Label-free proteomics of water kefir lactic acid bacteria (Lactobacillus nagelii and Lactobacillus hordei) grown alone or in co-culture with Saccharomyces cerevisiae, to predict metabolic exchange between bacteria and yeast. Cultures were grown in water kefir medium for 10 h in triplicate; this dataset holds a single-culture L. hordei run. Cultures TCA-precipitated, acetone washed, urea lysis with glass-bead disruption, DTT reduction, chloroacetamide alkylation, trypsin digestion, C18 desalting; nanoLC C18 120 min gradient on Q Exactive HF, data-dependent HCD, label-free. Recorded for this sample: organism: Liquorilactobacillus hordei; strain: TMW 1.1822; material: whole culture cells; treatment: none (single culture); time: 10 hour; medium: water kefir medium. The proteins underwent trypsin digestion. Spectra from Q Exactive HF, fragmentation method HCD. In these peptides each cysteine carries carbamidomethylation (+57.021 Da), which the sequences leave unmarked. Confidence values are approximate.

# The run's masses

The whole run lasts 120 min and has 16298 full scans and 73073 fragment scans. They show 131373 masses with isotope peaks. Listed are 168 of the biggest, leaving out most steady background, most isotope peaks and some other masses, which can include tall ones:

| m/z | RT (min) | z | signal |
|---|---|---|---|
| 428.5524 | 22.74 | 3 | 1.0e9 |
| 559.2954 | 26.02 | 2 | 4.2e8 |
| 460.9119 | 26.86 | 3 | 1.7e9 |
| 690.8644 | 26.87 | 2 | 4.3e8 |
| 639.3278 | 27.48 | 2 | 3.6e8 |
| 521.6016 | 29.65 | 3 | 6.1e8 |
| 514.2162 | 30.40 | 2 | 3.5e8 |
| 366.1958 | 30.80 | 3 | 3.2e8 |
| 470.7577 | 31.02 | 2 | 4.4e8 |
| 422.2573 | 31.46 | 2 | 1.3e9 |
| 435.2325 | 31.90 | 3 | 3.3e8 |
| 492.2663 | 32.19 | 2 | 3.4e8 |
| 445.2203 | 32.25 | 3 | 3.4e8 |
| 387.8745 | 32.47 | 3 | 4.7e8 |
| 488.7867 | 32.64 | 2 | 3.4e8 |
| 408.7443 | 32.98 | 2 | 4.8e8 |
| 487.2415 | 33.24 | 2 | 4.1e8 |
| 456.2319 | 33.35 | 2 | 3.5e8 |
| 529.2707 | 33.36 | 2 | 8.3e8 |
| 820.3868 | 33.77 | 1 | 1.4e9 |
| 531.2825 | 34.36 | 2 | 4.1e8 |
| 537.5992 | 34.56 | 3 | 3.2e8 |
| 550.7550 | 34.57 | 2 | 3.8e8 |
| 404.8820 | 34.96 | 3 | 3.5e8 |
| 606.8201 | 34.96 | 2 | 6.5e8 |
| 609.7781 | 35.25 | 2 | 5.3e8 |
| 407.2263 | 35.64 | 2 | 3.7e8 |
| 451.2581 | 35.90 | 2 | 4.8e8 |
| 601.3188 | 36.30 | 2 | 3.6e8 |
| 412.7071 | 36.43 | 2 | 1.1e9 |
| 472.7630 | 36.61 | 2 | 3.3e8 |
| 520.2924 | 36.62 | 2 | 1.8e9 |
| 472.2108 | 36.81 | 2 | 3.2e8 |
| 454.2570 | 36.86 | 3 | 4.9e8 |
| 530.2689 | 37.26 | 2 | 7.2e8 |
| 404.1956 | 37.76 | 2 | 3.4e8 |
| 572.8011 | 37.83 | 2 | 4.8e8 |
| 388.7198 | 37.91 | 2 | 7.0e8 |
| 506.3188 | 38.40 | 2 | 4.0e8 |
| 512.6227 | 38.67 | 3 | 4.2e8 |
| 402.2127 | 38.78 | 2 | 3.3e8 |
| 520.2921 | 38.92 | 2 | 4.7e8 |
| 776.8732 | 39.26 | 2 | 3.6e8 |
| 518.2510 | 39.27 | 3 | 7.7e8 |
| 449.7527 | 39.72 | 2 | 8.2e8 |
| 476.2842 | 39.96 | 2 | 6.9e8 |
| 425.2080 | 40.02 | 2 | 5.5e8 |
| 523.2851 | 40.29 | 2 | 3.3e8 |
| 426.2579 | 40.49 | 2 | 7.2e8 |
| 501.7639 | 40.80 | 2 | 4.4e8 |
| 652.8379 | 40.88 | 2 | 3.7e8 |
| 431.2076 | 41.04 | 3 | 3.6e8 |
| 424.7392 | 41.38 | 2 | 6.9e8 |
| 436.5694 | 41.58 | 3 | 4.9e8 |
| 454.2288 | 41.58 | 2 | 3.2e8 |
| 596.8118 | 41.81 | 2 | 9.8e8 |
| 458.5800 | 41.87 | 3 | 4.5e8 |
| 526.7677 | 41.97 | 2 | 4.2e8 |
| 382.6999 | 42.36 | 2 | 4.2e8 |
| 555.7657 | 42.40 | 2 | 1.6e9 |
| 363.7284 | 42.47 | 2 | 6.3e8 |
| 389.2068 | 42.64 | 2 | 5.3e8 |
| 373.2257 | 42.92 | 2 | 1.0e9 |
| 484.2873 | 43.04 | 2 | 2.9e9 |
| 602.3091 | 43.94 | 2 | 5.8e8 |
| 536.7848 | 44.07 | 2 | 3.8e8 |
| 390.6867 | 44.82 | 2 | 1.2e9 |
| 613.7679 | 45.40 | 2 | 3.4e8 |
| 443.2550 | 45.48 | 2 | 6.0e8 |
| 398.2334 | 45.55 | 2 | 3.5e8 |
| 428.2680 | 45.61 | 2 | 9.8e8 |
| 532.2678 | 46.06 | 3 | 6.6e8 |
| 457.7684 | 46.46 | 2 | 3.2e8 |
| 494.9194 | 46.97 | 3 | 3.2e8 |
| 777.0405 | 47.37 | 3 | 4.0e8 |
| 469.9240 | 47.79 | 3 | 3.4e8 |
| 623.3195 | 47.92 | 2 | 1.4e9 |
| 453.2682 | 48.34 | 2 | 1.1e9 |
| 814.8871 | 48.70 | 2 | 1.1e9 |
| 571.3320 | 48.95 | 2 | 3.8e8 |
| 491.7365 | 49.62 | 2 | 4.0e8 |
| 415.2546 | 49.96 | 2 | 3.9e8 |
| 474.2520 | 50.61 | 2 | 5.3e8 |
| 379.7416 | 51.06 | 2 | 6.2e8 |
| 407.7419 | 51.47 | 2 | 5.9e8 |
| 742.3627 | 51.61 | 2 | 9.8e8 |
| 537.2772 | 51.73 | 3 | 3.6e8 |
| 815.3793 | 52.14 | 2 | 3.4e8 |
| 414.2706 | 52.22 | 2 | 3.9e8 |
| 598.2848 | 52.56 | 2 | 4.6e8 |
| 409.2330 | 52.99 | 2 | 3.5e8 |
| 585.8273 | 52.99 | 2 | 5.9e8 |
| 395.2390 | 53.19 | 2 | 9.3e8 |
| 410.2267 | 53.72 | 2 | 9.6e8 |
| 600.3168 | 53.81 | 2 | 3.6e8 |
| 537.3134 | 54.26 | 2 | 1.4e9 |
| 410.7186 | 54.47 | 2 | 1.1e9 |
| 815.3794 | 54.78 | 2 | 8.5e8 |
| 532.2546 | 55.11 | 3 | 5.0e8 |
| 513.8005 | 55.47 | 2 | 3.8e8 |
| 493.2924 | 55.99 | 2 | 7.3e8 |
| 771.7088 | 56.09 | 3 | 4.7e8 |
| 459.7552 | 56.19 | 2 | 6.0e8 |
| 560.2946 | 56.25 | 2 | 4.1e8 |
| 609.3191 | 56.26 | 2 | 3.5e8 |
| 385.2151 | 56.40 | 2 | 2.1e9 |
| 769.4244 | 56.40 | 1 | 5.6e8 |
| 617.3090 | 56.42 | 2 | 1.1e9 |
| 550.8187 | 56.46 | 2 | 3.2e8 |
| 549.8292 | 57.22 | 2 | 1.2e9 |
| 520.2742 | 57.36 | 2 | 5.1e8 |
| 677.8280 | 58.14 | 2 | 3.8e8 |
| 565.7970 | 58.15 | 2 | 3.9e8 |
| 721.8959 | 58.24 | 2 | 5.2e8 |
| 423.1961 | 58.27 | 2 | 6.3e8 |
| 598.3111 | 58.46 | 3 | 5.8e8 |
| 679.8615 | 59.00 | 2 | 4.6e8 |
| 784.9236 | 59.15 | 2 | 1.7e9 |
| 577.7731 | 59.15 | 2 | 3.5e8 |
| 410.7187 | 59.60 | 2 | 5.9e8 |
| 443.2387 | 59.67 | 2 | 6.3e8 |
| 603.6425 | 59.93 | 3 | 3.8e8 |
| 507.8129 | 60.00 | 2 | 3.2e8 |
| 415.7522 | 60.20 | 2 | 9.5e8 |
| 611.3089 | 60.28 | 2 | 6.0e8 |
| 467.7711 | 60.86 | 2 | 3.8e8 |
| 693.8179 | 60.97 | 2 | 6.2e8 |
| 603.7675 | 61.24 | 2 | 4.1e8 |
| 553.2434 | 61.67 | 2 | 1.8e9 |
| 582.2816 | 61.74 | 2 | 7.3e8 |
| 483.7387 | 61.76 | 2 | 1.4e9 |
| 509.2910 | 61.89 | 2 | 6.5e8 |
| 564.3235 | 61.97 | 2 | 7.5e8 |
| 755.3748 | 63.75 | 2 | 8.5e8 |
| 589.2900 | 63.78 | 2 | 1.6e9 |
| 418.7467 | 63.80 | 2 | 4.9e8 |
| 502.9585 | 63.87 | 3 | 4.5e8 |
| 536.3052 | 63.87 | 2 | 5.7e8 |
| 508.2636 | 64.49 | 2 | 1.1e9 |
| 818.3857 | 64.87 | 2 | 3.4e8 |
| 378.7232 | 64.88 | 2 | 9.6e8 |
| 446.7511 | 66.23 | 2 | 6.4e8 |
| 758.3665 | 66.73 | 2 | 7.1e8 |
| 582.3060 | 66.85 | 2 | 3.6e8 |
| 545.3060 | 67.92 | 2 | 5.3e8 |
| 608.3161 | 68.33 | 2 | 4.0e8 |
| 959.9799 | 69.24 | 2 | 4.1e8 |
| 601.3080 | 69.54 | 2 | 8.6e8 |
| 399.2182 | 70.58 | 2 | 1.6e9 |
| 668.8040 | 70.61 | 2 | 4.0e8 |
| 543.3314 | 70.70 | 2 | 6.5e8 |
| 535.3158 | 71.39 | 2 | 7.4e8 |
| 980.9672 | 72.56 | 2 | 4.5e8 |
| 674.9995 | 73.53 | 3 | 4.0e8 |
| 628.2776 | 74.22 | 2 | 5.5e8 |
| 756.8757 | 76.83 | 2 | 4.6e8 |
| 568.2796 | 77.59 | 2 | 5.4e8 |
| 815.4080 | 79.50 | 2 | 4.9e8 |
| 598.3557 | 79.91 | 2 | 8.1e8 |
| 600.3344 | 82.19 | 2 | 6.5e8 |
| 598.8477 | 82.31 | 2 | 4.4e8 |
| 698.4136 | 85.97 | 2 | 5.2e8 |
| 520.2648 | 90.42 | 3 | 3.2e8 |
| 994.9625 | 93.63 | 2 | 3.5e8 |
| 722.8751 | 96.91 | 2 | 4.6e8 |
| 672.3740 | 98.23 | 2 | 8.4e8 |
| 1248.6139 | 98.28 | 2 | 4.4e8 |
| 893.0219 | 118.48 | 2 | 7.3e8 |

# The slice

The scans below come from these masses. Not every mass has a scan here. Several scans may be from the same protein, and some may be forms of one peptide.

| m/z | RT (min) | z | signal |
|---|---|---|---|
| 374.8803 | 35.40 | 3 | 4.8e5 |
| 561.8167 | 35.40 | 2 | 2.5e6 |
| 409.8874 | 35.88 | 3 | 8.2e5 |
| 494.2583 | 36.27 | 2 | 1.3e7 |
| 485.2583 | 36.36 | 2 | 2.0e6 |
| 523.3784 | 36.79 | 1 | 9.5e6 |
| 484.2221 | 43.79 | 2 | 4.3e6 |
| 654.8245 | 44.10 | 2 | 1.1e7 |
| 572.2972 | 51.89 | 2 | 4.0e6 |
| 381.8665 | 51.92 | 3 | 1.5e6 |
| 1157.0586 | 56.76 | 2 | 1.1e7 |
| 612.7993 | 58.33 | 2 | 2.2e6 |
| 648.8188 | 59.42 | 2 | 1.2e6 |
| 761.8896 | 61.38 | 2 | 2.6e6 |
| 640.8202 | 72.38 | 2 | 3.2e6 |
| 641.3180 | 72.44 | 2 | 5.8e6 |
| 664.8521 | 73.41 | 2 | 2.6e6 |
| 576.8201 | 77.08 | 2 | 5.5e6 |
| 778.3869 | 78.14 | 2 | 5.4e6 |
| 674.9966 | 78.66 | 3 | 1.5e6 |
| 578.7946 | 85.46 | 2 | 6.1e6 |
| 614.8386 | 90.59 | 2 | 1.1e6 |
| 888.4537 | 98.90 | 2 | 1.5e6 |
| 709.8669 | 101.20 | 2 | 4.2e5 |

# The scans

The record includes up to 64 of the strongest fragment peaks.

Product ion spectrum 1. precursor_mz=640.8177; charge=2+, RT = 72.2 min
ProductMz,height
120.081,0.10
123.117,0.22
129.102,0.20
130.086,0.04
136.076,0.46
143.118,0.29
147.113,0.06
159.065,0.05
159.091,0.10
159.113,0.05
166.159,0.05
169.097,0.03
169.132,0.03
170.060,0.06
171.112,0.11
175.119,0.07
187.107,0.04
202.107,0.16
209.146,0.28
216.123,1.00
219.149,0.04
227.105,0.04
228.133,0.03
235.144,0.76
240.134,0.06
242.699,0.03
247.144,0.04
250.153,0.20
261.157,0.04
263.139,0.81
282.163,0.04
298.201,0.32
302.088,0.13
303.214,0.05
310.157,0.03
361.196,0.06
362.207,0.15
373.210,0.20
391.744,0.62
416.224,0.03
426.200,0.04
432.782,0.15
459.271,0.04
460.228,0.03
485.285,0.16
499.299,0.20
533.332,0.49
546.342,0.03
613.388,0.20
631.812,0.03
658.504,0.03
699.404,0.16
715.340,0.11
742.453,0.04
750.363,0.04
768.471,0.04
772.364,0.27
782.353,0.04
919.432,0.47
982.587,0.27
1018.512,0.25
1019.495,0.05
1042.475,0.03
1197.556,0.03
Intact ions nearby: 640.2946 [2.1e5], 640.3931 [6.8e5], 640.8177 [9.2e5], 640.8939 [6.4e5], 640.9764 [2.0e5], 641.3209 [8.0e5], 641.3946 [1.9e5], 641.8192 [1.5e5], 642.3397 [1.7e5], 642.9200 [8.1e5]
Candidates:
1. VYVFGPNMPEK	very strong, 99%
Peak labels: 263.14 (b2); 235.14 (a2); 919.43 (y8); 136.08 (imm Y); 772.36 (y7); 1018.51 (y9); 373.21 (y3); 129.10 (y1-H2O); 362.21 (b3); 715.34 (y6); 120.08 (imm F); 147.11 (y1); 130.09 (y1-NH3); 460.23 (y8^2+); 631.81 (parent-H2O^2+)

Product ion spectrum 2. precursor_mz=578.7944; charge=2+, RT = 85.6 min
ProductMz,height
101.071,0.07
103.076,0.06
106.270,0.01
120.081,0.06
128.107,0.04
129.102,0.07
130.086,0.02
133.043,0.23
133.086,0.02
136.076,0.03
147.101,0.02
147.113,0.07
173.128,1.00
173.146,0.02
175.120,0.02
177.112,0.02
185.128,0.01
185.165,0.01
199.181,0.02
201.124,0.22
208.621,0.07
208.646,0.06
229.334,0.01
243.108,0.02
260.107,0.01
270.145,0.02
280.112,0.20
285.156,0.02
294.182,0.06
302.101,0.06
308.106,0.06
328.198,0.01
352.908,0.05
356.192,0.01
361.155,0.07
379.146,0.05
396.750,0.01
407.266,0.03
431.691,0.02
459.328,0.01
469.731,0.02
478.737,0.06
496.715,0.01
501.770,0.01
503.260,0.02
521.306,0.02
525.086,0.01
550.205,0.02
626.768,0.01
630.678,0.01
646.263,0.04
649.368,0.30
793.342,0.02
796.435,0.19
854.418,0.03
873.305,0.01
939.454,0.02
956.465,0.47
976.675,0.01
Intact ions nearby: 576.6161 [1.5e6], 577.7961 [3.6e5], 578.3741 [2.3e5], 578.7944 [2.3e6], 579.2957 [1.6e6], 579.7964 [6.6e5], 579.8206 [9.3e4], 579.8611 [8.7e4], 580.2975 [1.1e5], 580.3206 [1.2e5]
Candidates:
1. TVCFAGNLFK	very strong, 99%
Peak labels: 173.13 (a2); 956.47 (y8); 649.37 (y6); 133.04 (imm C(cam)); 201.12 (b2); 280.11 (internal-CF-CO); 796.44 (y7); 129.10 (y1-H2O); 147.11 (y1); 361.16 (b3); 308.11 (internal-CF); 478.74 (y8^2+); 120.08 (imm F); 294.18 (y2); 379.15 (internal-CFA); 407.27 (y3); 243.11 (internal-AGN); 130.09 (y1-NH3); 521.31 (y4); 285.16 (internal-GNL); 356.19 (internal-AGNL); 260.11 (internal-VC)

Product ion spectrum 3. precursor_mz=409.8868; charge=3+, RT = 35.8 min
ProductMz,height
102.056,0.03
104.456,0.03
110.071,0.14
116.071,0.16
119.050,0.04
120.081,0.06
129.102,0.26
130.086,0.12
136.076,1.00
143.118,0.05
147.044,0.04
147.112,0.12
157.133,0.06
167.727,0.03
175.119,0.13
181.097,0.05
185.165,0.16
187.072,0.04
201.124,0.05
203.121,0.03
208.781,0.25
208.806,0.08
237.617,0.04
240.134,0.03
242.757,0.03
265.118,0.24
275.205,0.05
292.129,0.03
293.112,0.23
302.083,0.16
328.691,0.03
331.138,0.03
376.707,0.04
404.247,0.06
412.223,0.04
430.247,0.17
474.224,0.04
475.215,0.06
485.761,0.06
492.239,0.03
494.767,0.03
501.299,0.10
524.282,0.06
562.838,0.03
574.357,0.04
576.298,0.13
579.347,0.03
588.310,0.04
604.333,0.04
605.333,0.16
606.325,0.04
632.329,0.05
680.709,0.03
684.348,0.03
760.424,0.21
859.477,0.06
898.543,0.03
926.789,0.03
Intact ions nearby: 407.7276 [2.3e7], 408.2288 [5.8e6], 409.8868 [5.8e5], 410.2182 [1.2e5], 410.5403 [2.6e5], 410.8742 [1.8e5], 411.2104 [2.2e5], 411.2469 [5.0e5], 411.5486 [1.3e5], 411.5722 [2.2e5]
Candidates:
1. YQIAHNPASVK	strong, 85%
Peak labels: 136.08 (imm Y); 129.10 (y1-H2O); 110.07 (imm H); 147.11 (y1); 130.09 (y1-NH3); 501.30 (y5); 524.28 (y10-NH3^2+); 404.25 (y4); 412.22 (y8^2+); 376.71 (y7^2+); 292.13 (b2)

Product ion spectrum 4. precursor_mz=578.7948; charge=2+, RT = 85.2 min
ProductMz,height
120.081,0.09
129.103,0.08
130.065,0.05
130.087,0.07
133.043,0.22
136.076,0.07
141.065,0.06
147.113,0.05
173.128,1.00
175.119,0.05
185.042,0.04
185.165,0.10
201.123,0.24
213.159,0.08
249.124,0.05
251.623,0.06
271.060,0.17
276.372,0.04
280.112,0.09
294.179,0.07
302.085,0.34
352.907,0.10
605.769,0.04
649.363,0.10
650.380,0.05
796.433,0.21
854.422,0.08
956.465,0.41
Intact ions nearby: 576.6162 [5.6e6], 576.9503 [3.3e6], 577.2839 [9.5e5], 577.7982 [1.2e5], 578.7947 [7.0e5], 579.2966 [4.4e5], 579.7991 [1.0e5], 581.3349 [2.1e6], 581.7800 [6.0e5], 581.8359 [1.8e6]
Same precursor as scan 2 and at about the same time. The peaks in common include scan 2's b2, y1, y2, y6, y7 and y8.
Candidates:
1. TVCFAGNLFK	very strong, 99%
Peak labels: 173.13 (a2); 956.47 (y8); 201.12 (b2); 133.04 (imm C(cam)); 796.43 (y7); 649.36 (y6); 120.08 (imm F); 129.10 (y1-H2O); 294.18 (y2); 130.09 (y1-NH3); 147.11 (y1)

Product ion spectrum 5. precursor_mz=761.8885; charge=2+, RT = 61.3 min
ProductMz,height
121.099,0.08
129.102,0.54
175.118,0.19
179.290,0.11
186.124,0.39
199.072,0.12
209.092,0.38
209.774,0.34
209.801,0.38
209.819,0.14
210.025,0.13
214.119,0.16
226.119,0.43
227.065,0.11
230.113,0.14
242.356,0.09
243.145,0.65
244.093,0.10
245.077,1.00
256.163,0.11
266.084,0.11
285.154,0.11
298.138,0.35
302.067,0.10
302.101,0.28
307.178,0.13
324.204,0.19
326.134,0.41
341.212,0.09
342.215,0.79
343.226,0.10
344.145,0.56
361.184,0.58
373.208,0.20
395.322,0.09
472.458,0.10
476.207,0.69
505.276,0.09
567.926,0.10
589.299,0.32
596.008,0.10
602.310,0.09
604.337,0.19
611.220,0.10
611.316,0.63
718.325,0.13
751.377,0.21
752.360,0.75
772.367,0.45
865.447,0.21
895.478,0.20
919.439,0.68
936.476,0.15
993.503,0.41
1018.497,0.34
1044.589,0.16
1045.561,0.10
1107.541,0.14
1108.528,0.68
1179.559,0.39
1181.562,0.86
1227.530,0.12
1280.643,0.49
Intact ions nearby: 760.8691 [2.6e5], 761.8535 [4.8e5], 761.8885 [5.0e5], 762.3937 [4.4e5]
Compared with scan 1, this peptide measures about 242.14 Da heavier. Recurring here: that scan's y3, y7, y8 and y9. Shifted by that mass: scan 1's b2 to 505.28 (b4 here), b3 to 604.34 (b5 here).
Candidates:
1. NKVYVFGPNMPEK	very strong, 99%
Peak labels: 1181.56 (y10); 342.22 (b3); 919.44 (y8); 243.15 (b2); 129.10 (y1-H2O); 1280.64 (y11); 772.37 (y7); 226.12 (b2-NH3); 1018.50 (y9); 373.21 (y3); 324.20 (b3-H2O); 604.34 (b5); 505.28 (b4)

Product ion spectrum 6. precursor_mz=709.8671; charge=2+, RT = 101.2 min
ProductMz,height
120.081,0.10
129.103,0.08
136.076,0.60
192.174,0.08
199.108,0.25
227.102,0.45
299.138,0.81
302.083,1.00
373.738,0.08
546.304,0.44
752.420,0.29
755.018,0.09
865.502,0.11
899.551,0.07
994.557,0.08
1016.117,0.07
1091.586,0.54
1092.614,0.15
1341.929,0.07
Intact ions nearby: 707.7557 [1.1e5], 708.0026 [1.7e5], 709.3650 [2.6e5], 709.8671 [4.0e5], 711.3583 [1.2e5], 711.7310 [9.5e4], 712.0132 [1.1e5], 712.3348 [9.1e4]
Candidates:
1. YYPEIYSLLEK selected as M+1	strong, 90%
Peak labels: 299.14 (a2); 136.08 (imm Y); 1091.59 (y9); 227.10 (internal-PE); 546.30 (y9^2+); 752.42 (y6); 199.11 (internal-PE-CO); 865.50 (y7); 994.56 (y8); 129.10 (y1-H2O)

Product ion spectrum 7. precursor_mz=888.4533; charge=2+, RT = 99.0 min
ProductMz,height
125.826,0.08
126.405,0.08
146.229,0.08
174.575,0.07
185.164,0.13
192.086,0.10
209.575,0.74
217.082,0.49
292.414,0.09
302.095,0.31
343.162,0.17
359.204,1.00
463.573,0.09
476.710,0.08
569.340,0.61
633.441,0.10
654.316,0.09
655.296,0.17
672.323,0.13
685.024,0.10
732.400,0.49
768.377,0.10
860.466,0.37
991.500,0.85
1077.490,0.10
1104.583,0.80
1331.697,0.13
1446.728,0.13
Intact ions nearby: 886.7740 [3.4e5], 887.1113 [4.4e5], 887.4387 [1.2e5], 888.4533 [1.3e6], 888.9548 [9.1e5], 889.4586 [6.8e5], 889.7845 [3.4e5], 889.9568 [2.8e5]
Candidates:
1. SEIDNLIMQYPIPSR	very strong, 99%
Peak labels: 359.20 (y3); 991.50 (y8); 1104.58 (y9); 569.34 (y5); 217.08 (b2); 732.40 (y6); 860.47 (y7); 343.16 (internal-IDN); 655.30 (b6-NH3); 672.32 (b6); 1331.70 (y11); 1446.73 (y12); 768.38 (b7-NH3); 654.32 (b6-H2O)

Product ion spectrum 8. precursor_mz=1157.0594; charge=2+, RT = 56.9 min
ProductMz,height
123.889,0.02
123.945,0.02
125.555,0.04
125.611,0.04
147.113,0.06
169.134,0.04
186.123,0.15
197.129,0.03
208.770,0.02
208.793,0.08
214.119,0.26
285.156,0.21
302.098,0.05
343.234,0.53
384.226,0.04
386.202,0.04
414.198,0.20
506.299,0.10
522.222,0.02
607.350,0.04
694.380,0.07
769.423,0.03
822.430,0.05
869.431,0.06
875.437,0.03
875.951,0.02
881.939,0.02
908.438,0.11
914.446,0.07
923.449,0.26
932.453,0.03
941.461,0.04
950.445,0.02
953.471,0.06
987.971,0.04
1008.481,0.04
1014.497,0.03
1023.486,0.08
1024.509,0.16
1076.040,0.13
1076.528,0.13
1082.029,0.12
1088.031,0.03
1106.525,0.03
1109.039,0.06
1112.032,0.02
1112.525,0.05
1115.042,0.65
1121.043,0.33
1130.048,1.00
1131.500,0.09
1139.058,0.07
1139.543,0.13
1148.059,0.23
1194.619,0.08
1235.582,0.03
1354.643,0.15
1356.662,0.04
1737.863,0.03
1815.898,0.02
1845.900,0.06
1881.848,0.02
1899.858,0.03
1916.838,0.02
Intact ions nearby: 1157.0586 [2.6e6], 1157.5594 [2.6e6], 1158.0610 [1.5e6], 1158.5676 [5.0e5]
Candidates: no peptide assigned

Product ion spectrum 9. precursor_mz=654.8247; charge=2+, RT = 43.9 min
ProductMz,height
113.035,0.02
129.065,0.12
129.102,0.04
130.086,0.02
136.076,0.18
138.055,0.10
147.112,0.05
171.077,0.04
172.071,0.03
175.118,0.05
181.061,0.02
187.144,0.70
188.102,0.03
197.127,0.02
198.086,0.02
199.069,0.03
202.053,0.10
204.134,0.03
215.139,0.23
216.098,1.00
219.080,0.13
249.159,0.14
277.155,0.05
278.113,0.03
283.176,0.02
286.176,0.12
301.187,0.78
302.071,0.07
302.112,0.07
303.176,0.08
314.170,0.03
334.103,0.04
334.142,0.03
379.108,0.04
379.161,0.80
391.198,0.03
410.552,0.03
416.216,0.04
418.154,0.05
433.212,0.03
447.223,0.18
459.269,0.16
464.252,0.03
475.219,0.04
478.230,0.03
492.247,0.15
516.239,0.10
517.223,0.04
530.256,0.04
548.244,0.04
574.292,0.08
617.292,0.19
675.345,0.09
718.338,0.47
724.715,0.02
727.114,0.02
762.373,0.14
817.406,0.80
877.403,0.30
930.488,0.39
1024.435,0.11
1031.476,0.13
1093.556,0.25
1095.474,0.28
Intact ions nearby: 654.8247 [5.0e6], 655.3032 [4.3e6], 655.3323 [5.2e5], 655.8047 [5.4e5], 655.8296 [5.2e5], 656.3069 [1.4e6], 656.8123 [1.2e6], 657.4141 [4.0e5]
Candidates:
1. TNYIVTSNDPGK	very strong, 99%
Peak labels: 216.10 (b2); 379.16 (b3); 817.41 (y8); 301.19 (y3); 718.34 (y7); 930.49 (y9); 1093.56 (y10); 617.29 (y6); 136.08 (imm Y); 492.25 (b4); 762.37 (b7-NH3); 249.16 (internal-YI-CO); 574.29 (b5-NH3); 418.15 (internal-TSND); 277.16 (internal-YI); 147.11 (y1); 530.26 (y5); 416.22 (y4); 475.22 (b4-NH3); 129.10 (y1-H2O); 391.20 (internal-NYI); 188.10 (a2); 199.07 (b2-NH3); 204.13 (y2); 278.11 (internal-NY); 464.25 (a4); 198.09 (b2-H2O); 130.09 (y1-NH3); 283.18 (y3-H2O)
Looks chimeric with: TIAM[Oxidation]DSTDGVQR, charge 2, m/z 655.31; its peaks: 175.12 (y1); 215.14 (b2); 286.18 (b3); 303.18 (y2); 433.21 (b4); 459.27 (y4); 675.35 (y6); 877.40 (y8); 1024.44 (y9); 1095.47 (y10)

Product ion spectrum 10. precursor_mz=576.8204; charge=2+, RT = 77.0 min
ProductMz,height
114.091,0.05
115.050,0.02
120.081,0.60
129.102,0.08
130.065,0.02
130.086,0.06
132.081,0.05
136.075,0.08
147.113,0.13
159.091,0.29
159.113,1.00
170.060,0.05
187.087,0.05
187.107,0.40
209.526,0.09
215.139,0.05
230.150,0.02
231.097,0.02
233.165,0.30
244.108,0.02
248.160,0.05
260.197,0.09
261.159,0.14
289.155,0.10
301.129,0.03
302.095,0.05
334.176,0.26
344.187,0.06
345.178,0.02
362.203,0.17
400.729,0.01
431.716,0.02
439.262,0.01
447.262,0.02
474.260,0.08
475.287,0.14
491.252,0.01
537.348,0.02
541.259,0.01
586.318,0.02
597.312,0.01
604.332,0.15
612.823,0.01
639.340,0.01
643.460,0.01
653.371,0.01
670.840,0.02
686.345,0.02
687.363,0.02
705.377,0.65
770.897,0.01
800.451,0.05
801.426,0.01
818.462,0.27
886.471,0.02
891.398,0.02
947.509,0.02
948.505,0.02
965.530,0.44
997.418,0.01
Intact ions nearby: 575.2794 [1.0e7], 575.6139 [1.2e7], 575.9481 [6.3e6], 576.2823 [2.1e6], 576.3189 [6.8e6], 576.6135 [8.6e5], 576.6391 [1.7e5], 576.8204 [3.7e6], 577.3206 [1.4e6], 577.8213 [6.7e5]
Candidates:
1. SVFLTELNTK selected as M+1	very strong, 99%
Peak labels: 159.11 (a2); 705.38 (y6); 120.08 (imm F); 965.53 (y8); 187.11 (b2); 233.17 (internal-FL-CO); 818.46 (y7); 334.18 (b3); 362.20 (y3); 604.33 (y5); 475.29 (y4); 261.16 (internal-FL); 147.11 (y1); 129.10 (y1-H2O); 474.26 (y8-H2O^2+); 130.09 (y1-NH3); 248.16 (y2); 800.45 (y7-H2O); 215.14 (internal-LT); 231.10 (internal-TE); 345.18 (y3-NH3); 687.36 (y6-H2O); 586.32 (y5-H2O); 948.51 (y8-NH3); 886.47 (b8-H2O); 447.26 (b4); 230.15 (y2-H2O); 491.25 (internal-FLTE); 400.73 (y7-H2O^2+)

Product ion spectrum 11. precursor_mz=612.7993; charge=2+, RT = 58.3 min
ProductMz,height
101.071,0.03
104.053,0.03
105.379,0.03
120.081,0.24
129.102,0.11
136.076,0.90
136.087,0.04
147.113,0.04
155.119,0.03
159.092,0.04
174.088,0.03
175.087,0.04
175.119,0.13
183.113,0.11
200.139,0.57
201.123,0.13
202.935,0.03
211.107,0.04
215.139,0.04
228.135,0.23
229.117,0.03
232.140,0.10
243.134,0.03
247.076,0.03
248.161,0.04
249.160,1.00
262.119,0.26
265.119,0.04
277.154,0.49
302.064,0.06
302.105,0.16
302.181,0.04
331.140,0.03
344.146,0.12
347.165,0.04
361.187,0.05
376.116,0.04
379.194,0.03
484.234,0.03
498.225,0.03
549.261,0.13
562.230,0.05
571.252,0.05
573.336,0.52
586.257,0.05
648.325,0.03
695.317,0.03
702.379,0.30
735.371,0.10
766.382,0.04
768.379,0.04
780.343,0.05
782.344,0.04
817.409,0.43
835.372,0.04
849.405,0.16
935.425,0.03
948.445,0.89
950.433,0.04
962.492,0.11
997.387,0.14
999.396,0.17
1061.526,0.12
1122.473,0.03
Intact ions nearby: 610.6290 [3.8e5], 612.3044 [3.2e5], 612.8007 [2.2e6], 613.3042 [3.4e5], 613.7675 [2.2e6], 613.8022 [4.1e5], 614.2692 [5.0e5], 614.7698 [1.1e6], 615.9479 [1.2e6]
Candidates:
1. YLMDEPTTVR	very strong, 99%
Peak labels: 249.16 (a2); 136.08 (imm Y); 948.45 (y8); 573.34 (y5); 277.15 (b2); 817.41 (y7); 702.38 (y6); 175.12 (y1); 201.12 (internal-TV); 1061.53 (y9); 183.11 (internal-TV-H2O); 376.12 (internal-MDE); 247.08 (internal-MD); 104.05 (imm M)

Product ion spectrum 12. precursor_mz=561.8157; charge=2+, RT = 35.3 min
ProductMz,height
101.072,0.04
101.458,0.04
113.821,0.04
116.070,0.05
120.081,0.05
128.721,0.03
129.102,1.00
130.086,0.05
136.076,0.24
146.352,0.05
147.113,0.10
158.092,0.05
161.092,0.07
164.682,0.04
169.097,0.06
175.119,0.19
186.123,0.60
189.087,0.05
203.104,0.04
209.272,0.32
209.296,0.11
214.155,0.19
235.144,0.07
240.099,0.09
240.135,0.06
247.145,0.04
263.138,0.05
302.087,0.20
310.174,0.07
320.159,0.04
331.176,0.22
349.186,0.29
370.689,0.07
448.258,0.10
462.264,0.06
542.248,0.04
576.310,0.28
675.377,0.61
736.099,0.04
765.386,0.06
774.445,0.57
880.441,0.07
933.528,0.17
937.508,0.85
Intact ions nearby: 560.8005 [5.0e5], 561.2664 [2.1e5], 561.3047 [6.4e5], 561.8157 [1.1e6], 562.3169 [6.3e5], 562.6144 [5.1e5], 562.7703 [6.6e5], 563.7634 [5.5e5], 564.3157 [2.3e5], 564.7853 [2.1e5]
Candidates:
1. GKYVVNSSIR	very strong, 99%
Peak labels: 937.51 (y8); 675.38 (y6); 186.12 (b2); 774.45 (y7); 349.19 (b3); 576.31 (y5); 136.08 (imm Y); 331.18 (b3-H2O); 175.12 (y1); 448.26 (b4); 235.14 (internal-YV-CO); 462.26 (y4); 169.10 (b2-NH3); 263.14 (internal-YV); 158.09 (y1-NH3)

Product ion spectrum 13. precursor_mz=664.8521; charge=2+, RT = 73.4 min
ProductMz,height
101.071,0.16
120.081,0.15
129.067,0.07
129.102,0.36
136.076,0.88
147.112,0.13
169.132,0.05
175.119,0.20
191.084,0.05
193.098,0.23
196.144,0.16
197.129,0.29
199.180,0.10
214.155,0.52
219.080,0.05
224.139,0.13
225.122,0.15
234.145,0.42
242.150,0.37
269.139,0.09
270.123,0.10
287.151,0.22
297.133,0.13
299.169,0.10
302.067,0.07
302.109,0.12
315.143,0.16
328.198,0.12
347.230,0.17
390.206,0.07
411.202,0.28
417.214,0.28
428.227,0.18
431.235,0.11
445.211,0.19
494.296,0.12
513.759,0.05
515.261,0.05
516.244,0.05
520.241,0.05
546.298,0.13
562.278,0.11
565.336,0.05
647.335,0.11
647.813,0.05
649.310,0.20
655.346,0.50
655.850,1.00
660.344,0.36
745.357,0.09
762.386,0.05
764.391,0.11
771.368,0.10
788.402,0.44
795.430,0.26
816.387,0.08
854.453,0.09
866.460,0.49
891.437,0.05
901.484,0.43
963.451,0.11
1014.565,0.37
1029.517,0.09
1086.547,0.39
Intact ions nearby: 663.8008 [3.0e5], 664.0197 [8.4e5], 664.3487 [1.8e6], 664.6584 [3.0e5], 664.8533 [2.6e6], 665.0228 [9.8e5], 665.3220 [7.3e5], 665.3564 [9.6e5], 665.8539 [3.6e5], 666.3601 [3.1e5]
Candidates:
1. QWLLQNGVNTR	strong, 90%
Peak labels: 655.85 (parent-H2O^2+); 788.40 (y7); 901.48 (y8); 1014.57 (y9); 660.34 (y6); 411.20 (b3-NH3); 287.15 (a2); 175.12 (y1); 428.23 (b3); 101.07 (a1); 315.14 (b2); 546.30 (y5); 297.13 (b2-H2O); 771.37 (y7-NH3); 390.21 (y3)
Looks chimeric with: QLGYAETAFISK, charge 2, m/z 664.35; its peaks: 147.11 (y1); 234.15 (y2); 242.15 (b2); 299.17 (b3); 347.23 (y3); 494.30 (y4); 565.34 (y5); 866.46 (y8); 1029.52 (y9); 1086.55 (y10)

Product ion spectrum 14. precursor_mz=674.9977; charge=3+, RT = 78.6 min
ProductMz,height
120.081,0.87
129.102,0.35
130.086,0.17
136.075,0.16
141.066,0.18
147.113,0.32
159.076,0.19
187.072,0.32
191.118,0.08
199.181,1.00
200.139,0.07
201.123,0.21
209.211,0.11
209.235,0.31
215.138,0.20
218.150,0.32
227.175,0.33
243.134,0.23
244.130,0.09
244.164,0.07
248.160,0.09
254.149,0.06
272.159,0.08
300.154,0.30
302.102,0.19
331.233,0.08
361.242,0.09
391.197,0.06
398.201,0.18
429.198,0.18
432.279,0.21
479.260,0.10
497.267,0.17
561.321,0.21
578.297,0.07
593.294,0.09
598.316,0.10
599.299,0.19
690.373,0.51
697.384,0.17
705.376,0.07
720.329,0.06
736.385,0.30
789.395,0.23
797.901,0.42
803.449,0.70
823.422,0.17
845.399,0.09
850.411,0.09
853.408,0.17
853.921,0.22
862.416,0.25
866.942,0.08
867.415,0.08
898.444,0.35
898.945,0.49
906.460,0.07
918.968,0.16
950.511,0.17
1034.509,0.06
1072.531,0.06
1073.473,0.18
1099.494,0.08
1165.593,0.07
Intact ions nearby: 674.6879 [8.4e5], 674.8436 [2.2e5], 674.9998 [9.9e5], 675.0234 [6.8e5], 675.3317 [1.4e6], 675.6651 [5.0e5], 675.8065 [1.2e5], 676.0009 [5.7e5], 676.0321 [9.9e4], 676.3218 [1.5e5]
Candidates:
1. ADIEGEDKNTFLEETLAK	very strong, 99%
Peak labels: 120.08 (imm F); 803.45 (y7); 690.37 (y6); 797.90 (y14^2+); 129.10 (y1-H2O); 147.11 (y1); 187.07 (b2); 218.15 (y2); 300.15 (b3); 862.42 (y15^2+); 243.13 (internal-IE); 789.40 (y14-NH3^2+); 853.92 (y15-NH3^2+); 432.28 (y4); 201.12 (y2-NH3); 561.32 (y5); 215.14 (internal-TL); 159.08 (a2); 1073.47 (b10); 429.20 (b4); 130.09 (y1-NH3); 853.41 (y15-H2O^2+); 950.51 (y8); 918.97 (y16^2+); 244.13 (internal-DK); 331.23 (y3); 272.16 (a3); 1165.59 (y10); 200.14 (y2-H2O)

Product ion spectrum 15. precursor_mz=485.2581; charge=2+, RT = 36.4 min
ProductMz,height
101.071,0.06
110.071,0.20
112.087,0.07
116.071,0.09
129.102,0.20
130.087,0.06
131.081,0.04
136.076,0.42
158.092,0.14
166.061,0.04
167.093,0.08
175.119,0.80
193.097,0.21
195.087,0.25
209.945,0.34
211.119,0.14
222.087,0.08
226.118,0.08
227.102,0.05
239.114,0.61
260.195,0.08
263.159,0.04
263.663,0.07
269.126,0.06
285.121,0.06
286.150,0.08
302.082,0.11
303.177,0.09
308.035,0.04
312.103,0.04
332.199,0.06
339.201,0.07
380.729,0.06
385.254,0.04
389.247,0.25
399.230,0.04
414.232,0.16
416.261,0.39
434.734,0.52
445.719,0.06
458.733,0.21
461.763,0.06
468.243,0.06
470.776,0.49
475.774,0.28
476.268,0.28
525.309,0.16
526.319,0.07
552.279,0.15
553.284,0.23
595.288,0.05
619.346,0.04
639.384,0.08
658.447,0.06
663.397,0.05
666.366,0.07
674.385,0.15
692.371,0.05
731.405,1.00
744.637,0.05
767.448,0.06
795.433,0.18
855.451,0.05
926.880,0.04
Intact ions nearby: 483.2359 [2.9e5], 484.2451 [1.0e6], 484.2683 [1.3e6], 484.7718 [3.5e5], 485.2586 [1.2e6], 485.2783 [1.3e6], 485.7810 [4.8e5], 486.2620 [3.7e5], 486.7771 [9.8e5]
Candidates:
1. THGKEEIR	moderate, 70%
Peak labels: 731.41 (y6); 175.12 (y1); 239.11 (b2); 434.73 (y7^2+); 110.07 (imm H); 674.39 (y5); 211.12 (a2); 158.09 (y1-NH3); 112.09 (imm R-NH3)

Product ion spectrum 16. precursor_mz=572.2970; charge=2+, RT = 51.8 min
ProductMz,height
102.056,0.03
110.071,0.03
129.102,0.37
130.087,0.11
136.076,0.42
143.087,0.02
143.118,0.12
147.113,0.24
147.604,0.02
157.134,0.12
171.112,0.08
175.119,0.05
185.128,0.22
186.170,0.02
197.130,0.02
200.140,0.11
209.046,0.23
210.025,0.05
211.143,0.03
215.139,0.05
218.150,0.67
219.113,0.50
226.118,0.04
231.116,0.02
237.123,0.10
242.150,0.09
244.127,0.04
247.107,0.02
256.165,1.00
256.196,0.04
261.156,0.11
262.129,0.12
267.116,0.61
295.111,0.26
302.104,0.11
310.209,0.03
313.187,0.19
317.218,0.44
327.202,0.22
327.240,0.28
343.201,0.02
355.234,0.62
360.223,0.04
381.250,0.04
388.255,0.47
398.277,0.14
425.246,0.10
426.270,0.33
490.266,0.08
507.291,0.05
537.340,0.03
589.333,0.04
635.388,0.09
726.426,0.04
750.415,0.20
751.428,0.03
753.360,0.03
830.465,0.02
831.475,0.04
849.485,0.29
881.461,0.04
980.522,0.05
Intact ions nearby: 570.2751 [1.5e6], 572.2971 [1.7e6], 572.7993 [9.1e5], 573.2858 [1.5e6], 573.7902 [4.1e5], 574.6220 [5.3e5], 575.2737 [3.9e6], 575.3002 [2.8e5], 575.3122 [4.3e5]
Candidates:
1. YMVDKFVNK	very strong, 99%
Peak labels: 267.12 (a2); 136.08 (imm Y); 129.10 (y1-H2O); 849.49 (y7); 295.11 (b2); 147.11 (y1); 750.42 (y6); 130.09 (y1-NH3); 261.16 (y2); 425.25 (y7^2+); 635.39 (y5); 490.27 (y4-NH3); 507.29 (y4); 980.52 (y8); 244.13 (y2-NH3); 831.48 (y7-H2O); 360.22 (y3); 343.20 (y3-NH3)

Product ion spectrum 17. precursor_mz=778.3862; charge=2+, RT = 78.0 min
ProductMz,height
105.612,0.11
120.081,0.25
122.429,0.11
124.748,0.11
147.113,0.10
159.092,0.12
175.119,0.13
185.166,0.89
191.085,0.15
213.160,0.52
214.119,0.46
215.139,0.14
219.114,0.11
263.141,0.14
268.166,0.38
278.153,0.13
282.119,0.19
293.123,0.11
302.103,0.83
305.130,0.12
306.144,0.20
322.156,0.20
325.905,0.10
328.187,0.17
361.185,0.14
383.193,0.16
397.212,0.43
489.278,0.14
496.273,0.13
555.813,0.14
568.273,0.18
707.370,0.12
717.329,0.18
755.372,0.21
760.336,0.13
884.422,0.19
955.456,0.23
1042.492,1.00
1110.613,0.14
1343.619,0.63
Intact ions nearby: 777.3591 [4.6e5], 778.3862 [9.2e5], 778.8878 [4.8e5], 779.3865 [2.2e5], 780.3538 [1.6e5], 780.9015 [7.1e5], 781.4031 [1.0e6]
Candidates:
1. VLDSVSAESYNLMK	very strong, 99%
Peak labels: 1042.49 (y9); 185.17 (a2); 1343.62 (y12); 213.16 (b2); 397.21 (b4-H2O); 955.46 (y8); 755.37 (y6); 884.42 (y7); 328.19 (b3); 278.15 (y2); 496.27 (b5-H2O); 147.11 (y1)

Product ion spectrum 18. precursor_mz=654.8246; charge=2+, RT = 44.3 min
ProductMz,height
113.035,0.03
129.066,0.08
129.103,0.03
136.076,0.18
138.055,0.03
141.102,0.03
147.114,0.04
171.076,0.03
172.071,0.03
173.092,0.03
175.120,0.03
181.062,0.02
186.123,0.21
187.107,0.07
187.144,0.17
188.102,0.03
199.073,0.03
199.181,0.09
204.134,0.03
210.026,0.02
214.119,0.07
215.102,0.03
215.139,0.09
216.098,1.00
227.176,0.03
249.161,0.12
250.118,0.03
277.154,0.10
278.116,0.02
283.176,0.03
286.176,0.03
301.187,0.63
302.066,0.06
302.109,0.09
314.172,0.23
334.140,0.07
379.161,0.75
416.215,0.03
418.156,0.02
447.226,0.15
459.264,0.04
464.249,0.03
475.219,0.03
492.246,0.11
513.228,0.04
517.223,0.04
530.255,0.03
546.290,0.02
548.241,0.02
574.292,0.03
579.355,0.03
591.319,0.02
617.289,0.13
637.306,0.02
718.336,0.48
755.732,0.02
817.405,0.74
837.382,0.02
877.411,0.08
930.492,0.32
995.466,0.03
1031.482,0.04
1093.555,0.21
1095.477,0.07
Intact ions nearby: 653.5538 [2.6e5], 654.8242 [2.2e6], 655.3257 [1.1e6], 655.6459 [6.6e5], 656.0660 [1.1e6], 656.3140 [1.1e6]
Same precursor as scan 9 and at about the same time. The peaks in common include scan 9's y3, y4, y5, y6, y7, y8, y9 and y10.
Candidates:
1. TNYIVTSNDPGK	very strong, 99%
Peak labels: 216.10 (b2); 379.16 (b3); 817.41 (y8); 301.19 (y3); 718.34 (y7); 930.49 (y9); 1093.56 (y10); 186.12 (y2-H2O); 136.08 (imm Y); 617.29 (y6); 249.16 (internal-YI-CO); 492.25 (b4); 277.15 (internal-YI); 187.11 (y2-NH3); 147.11 (y1); 513.23 (y5-NH3); 199.07 (b2-NH3); 129.10 (y1-H2O); 204.13 (y2); 530.26 (y5); 574.29 (b5-NH3); 464.25 (a4); 250.12 (internal-NY-CO); 283.18 (y3-H2O); 416.22 (y4); 475.22 (b4-NH3); 188.10 (a2); 418.16 (internal-TSND); 278.12 (internal-NY); 591.32 (b5)
Looks chimeric with: TIAM[Oxidation]DSTDGVQR, charge 2, m/z 655.31; its peaks: 175.12 (y1); 215.14 (b2); 286.18 (b3); 459.26 (y4); 548.24 (b5); 1095.48 (y10)

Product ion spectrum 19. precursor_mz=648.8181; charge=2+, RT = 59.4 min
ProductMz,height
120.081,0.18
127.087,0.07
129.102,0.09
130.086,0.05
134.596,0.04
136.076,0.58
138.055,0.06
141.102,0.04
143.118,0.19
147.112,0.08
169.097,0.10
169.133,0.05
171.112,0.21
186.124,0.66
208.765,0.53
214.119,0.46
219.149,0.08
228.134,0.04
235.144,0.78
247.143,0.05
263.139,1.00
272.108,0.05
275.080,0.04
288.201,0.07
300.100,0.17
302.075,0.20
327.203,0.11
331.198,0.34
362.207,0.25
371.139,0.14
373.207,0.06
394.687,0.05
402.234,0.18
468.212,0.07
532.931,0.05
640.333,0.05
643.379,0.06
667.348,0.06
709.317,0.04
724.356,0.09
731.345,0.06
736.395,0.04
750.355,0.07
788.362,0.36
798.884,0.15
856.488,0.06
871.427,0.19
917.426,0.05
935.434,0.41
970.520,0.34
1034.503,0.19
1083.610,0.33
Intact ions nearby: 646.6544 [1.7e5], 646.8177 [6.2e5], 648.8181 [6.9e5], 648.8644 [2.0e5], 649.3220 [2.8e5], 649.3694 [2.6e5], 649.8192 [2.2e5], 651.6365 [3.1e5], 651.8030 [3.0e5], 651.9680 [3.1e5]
Compared with scan 1, this peptide measures about 16.00 Da heavier. Recurring here: scan 1's b2, b3, y1 and y3. Shifted by that mass: that scan's y6 to 731.35, y7 to 788.36, y8 to 935.43, y9 to 1034.50.
Candidates:
1. VYVFGPNM[Oxidation]PEK	very strong, 99%
Peak labels: 263.14 (b2); 235.14 (a2); 136.08 (imm Y); 935.43 (y8); 788.36 (y7); 362.21 (b3); 871.43 (y8-CH4SO); 1034.50 (y9); 120.08 (imm F); 129.10 (y1-H2O); 147.11 (y1); 219.15 (internal-VF-CO); 468.21 (y8^2+); 731.35 (y6); 373.21 (y3); 917.43 (y8-H2O); 130.09 (y1-NH3); 394.69 (y7^2+); 247.14 (internal-VF)

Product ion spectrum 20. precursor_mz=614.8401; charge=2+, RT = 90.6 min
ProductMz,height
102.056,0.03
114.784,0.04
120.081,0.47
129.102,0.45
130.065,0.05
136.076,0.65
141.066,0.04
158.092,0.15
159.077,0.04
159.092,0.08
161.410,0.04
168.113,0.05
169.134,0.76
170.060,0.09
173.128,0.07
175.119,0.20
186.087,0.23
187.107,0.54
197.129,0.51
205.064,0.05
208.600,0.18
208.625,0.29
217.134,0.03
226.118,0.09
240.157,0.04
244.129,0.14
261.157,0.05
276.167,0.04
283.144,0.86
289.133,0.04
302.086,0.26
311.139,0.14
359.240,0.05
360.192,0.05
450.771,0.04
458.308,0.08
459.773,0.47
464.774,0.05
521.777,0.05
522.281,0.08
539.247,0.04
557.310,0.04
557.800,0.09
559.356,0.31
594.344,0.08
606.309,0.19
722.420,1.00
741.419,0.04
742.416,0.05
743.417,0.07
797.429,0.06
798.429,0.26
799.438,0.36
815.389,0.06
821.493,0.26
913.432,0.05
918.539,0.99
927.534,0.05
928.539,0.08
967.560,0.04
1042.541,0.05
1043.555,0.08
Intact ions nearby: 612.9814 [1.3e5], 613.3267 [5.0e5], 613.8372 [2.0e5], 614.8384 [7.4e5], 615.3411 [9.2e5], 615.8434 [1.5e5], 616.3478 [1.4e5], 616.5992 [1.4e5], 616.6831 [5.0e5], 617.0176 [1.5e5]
Candidates:
1. YFPVYTVALR	very strong, 99%
Peak labels: 722.42 (y6); 918.54 (y8); 283.14 (a2); 169.13 (internal-PV-CO); 136.08 (imm Y); 197.13 (internal-PV); 459.77 (y8^2+); 120.08 (imm F); 559.36 (y5); 821.49 (y7); 175.12 (y1); 158.09 (y1-NH3); 311.14 (b2); 458.31 (y4); 359.24 (y3); 360.19 (internal-PVY); 450.77 (y8-H2O^2+)

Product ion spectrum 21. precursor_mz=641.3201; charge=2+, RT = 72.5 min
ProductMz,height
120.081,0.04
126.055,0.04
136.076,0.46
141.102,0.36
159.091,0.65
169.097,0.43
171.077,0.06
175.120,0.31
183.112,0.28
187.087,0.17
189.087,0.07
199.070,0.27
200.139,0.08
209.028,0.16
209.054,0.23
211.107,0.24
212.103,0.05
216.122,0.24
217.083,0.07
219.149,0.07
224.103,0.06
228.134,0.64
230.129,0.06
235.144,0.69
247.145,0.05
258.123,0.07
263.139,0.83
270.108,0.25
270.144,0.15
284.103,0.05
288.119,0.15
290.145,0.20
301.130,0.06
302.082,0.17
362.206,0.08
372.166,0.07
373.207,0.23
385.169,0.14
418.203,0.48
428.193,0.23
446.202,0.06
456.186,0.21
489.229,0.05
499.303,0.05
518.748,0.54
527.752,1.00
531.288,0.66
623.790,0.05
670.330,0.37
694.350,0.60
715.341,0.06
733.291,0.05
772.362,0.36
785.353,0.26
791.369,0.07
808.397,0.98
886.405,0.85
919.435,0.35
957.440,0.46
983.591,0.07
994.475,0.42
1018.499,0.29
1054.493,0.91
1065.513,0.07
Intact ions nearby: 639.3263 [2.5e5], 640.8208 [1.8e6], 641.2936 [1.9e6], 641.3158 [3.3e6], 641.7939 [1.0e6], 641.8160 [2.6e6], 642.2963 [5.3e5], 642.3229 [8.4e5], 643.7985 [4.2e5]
Candidates:
1. VYVFGPNMPEK selected as M+1	strong, 90%
Peak labels: 263.14 (b2); 235.14 (a2); 136.08 (imm Y); 772.36 (y7); 919.44 (y8); 1018.50 (y9); 373.21 (y3); 362.21 (b3); 715.34 (y6); 120.08 (imm F)
Looks chimeric with: LNPATDSFNFR, charge 2, m/z 641.31; its peaks: 175.12 (y1); 228.13 (b2); 670.33 (y5); 785.35 (y6); 886.41 (y7); 957.44 (y8); 1054.49 (y9)

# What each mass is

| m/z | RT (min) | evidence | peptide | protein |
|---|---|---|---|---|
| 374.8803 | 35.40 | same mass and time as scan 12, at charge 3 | GKYVVNSSIR | Osmotically inducible protein OsmC (A0A3S6QUR0) |
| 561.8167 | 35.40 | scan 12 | GKYVVNSSIR | Osmotically inducible protein OsmC (A0A3S6QUR0) |
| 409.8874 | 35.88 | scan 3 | YQIAHNPASVK | Uncharacterized protein (A0A3S6QME1) |
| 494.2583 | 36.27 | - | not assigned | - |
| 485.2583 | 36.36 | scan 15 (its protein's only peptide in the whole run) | THGKEEIR (uncertain) | RNR3, if the peptide is right (rests on one peptide) |
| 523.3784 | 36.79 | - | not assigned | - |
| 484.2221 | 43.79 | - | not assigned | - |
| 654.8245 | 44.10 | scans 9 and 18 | TNYIVTSNDPGK | Beta-1,6-galactofuranosyltransferase (A0A3Q8C968) |
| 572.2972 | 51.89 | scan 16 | YMVDKFVNK | Beta-1,6-galactofuranosyltransferase (A0A3Q8C968) |
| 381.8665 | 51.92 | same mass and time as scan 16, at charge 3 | YMVDKFVNK | Beta-1,6-galactofuranosyltransferase (A0A3Q8C968) |
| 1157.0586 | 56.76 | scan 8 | not assigned | - |
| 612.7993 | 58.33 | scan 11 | YLMDEPTTVR | Osmotically inducible protein OsmC (A0A3S6QUR0) |
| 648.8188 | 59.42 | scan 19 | VYVFGPNM[Oxidation]PEK | Beta-1,6-galactofuranosyltransferase (A0A3Q8C968) |
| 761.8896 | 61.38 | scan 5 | NKVYVFGPNMPEK | Beta-1,6-galactofuranosyltransferase (A0A3Q8C968) |
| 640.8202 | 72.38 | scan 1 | VYVFGPNMPEK | Beta-1,6-galactofuranosyltransferase (A0A3Q8C968) |
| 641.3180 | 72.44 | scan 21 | VYVFGPNMPEK selected as M+1 | Beta-1,6-galactofuranosyltransferase (A0A3Q8C968) |
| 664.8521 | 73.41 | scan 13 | QWLLQNGVNTR | Beta-1,6-galactofuranosyltransferase (A0A3Q8C968) |
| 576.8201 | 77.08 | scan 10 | SVFLTELNTK selected as M+1 | Beta-1,6-galactofuranosyltransferase (A0A3Q8C968) |
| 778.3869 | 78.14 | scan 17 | VLDSVSAESYNLMK | Beta-1,6-galactofuranosyltransferase (A0A3Q8C968) |
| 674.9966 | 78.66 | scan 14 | ADIEGEDKNTFLEETLAK | Osmotically inducible protein OsmC (A0A3S6QUR0) |
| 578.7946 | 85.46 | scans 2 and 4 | TVCFAGNLFK | Beta-1,6-galactofuranosyltransferase (A0A3Q8C968) |
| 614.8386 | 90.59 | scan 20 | YFPVYTVALR | Uncharacterized protein (A0A3S6QME1) |
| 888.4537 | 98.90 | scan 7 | SEIDNLIMQYPIPSR | Beta-1,6-galactofuranosyltransferase (A0A3Q8C968) |
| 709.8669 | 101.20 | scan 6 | YYPEIYSLLEK selected as M+1 | Uncharacterized protein (A0A3S6QME1) |

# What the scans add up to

- Scans 1, 2, 4, 5, 7, 9, 10, 13, 16, 17, 18, 19 and 21: 9 peptides of Beta-1,6-galactofuranosyltransferase (BSQ49_04000, A0A3Q8C968, Liquorilactobacillus hordei). These scans cover residues 2-13, 62-85, 134-144, 168-200 and 292-305 of its 331 residues.
- Scans 3, 6 and 20: 3 peptides of Uncharacterized protein (BSQ49_02205, A0A3S6QME1, Liquorilactobacillus hordei). These scans cover residues 20-40 and 102-112 of its 131 residues.
- Scans 11, 12 and 14: 3 peptides of Osmotically inducible protein OsmC (BSQ49_06945, A0A3S6QUR0, Liquorilactobacillus hordei). These scans cover residues 2-11, 26-35 and 102-119 of its 139 residues.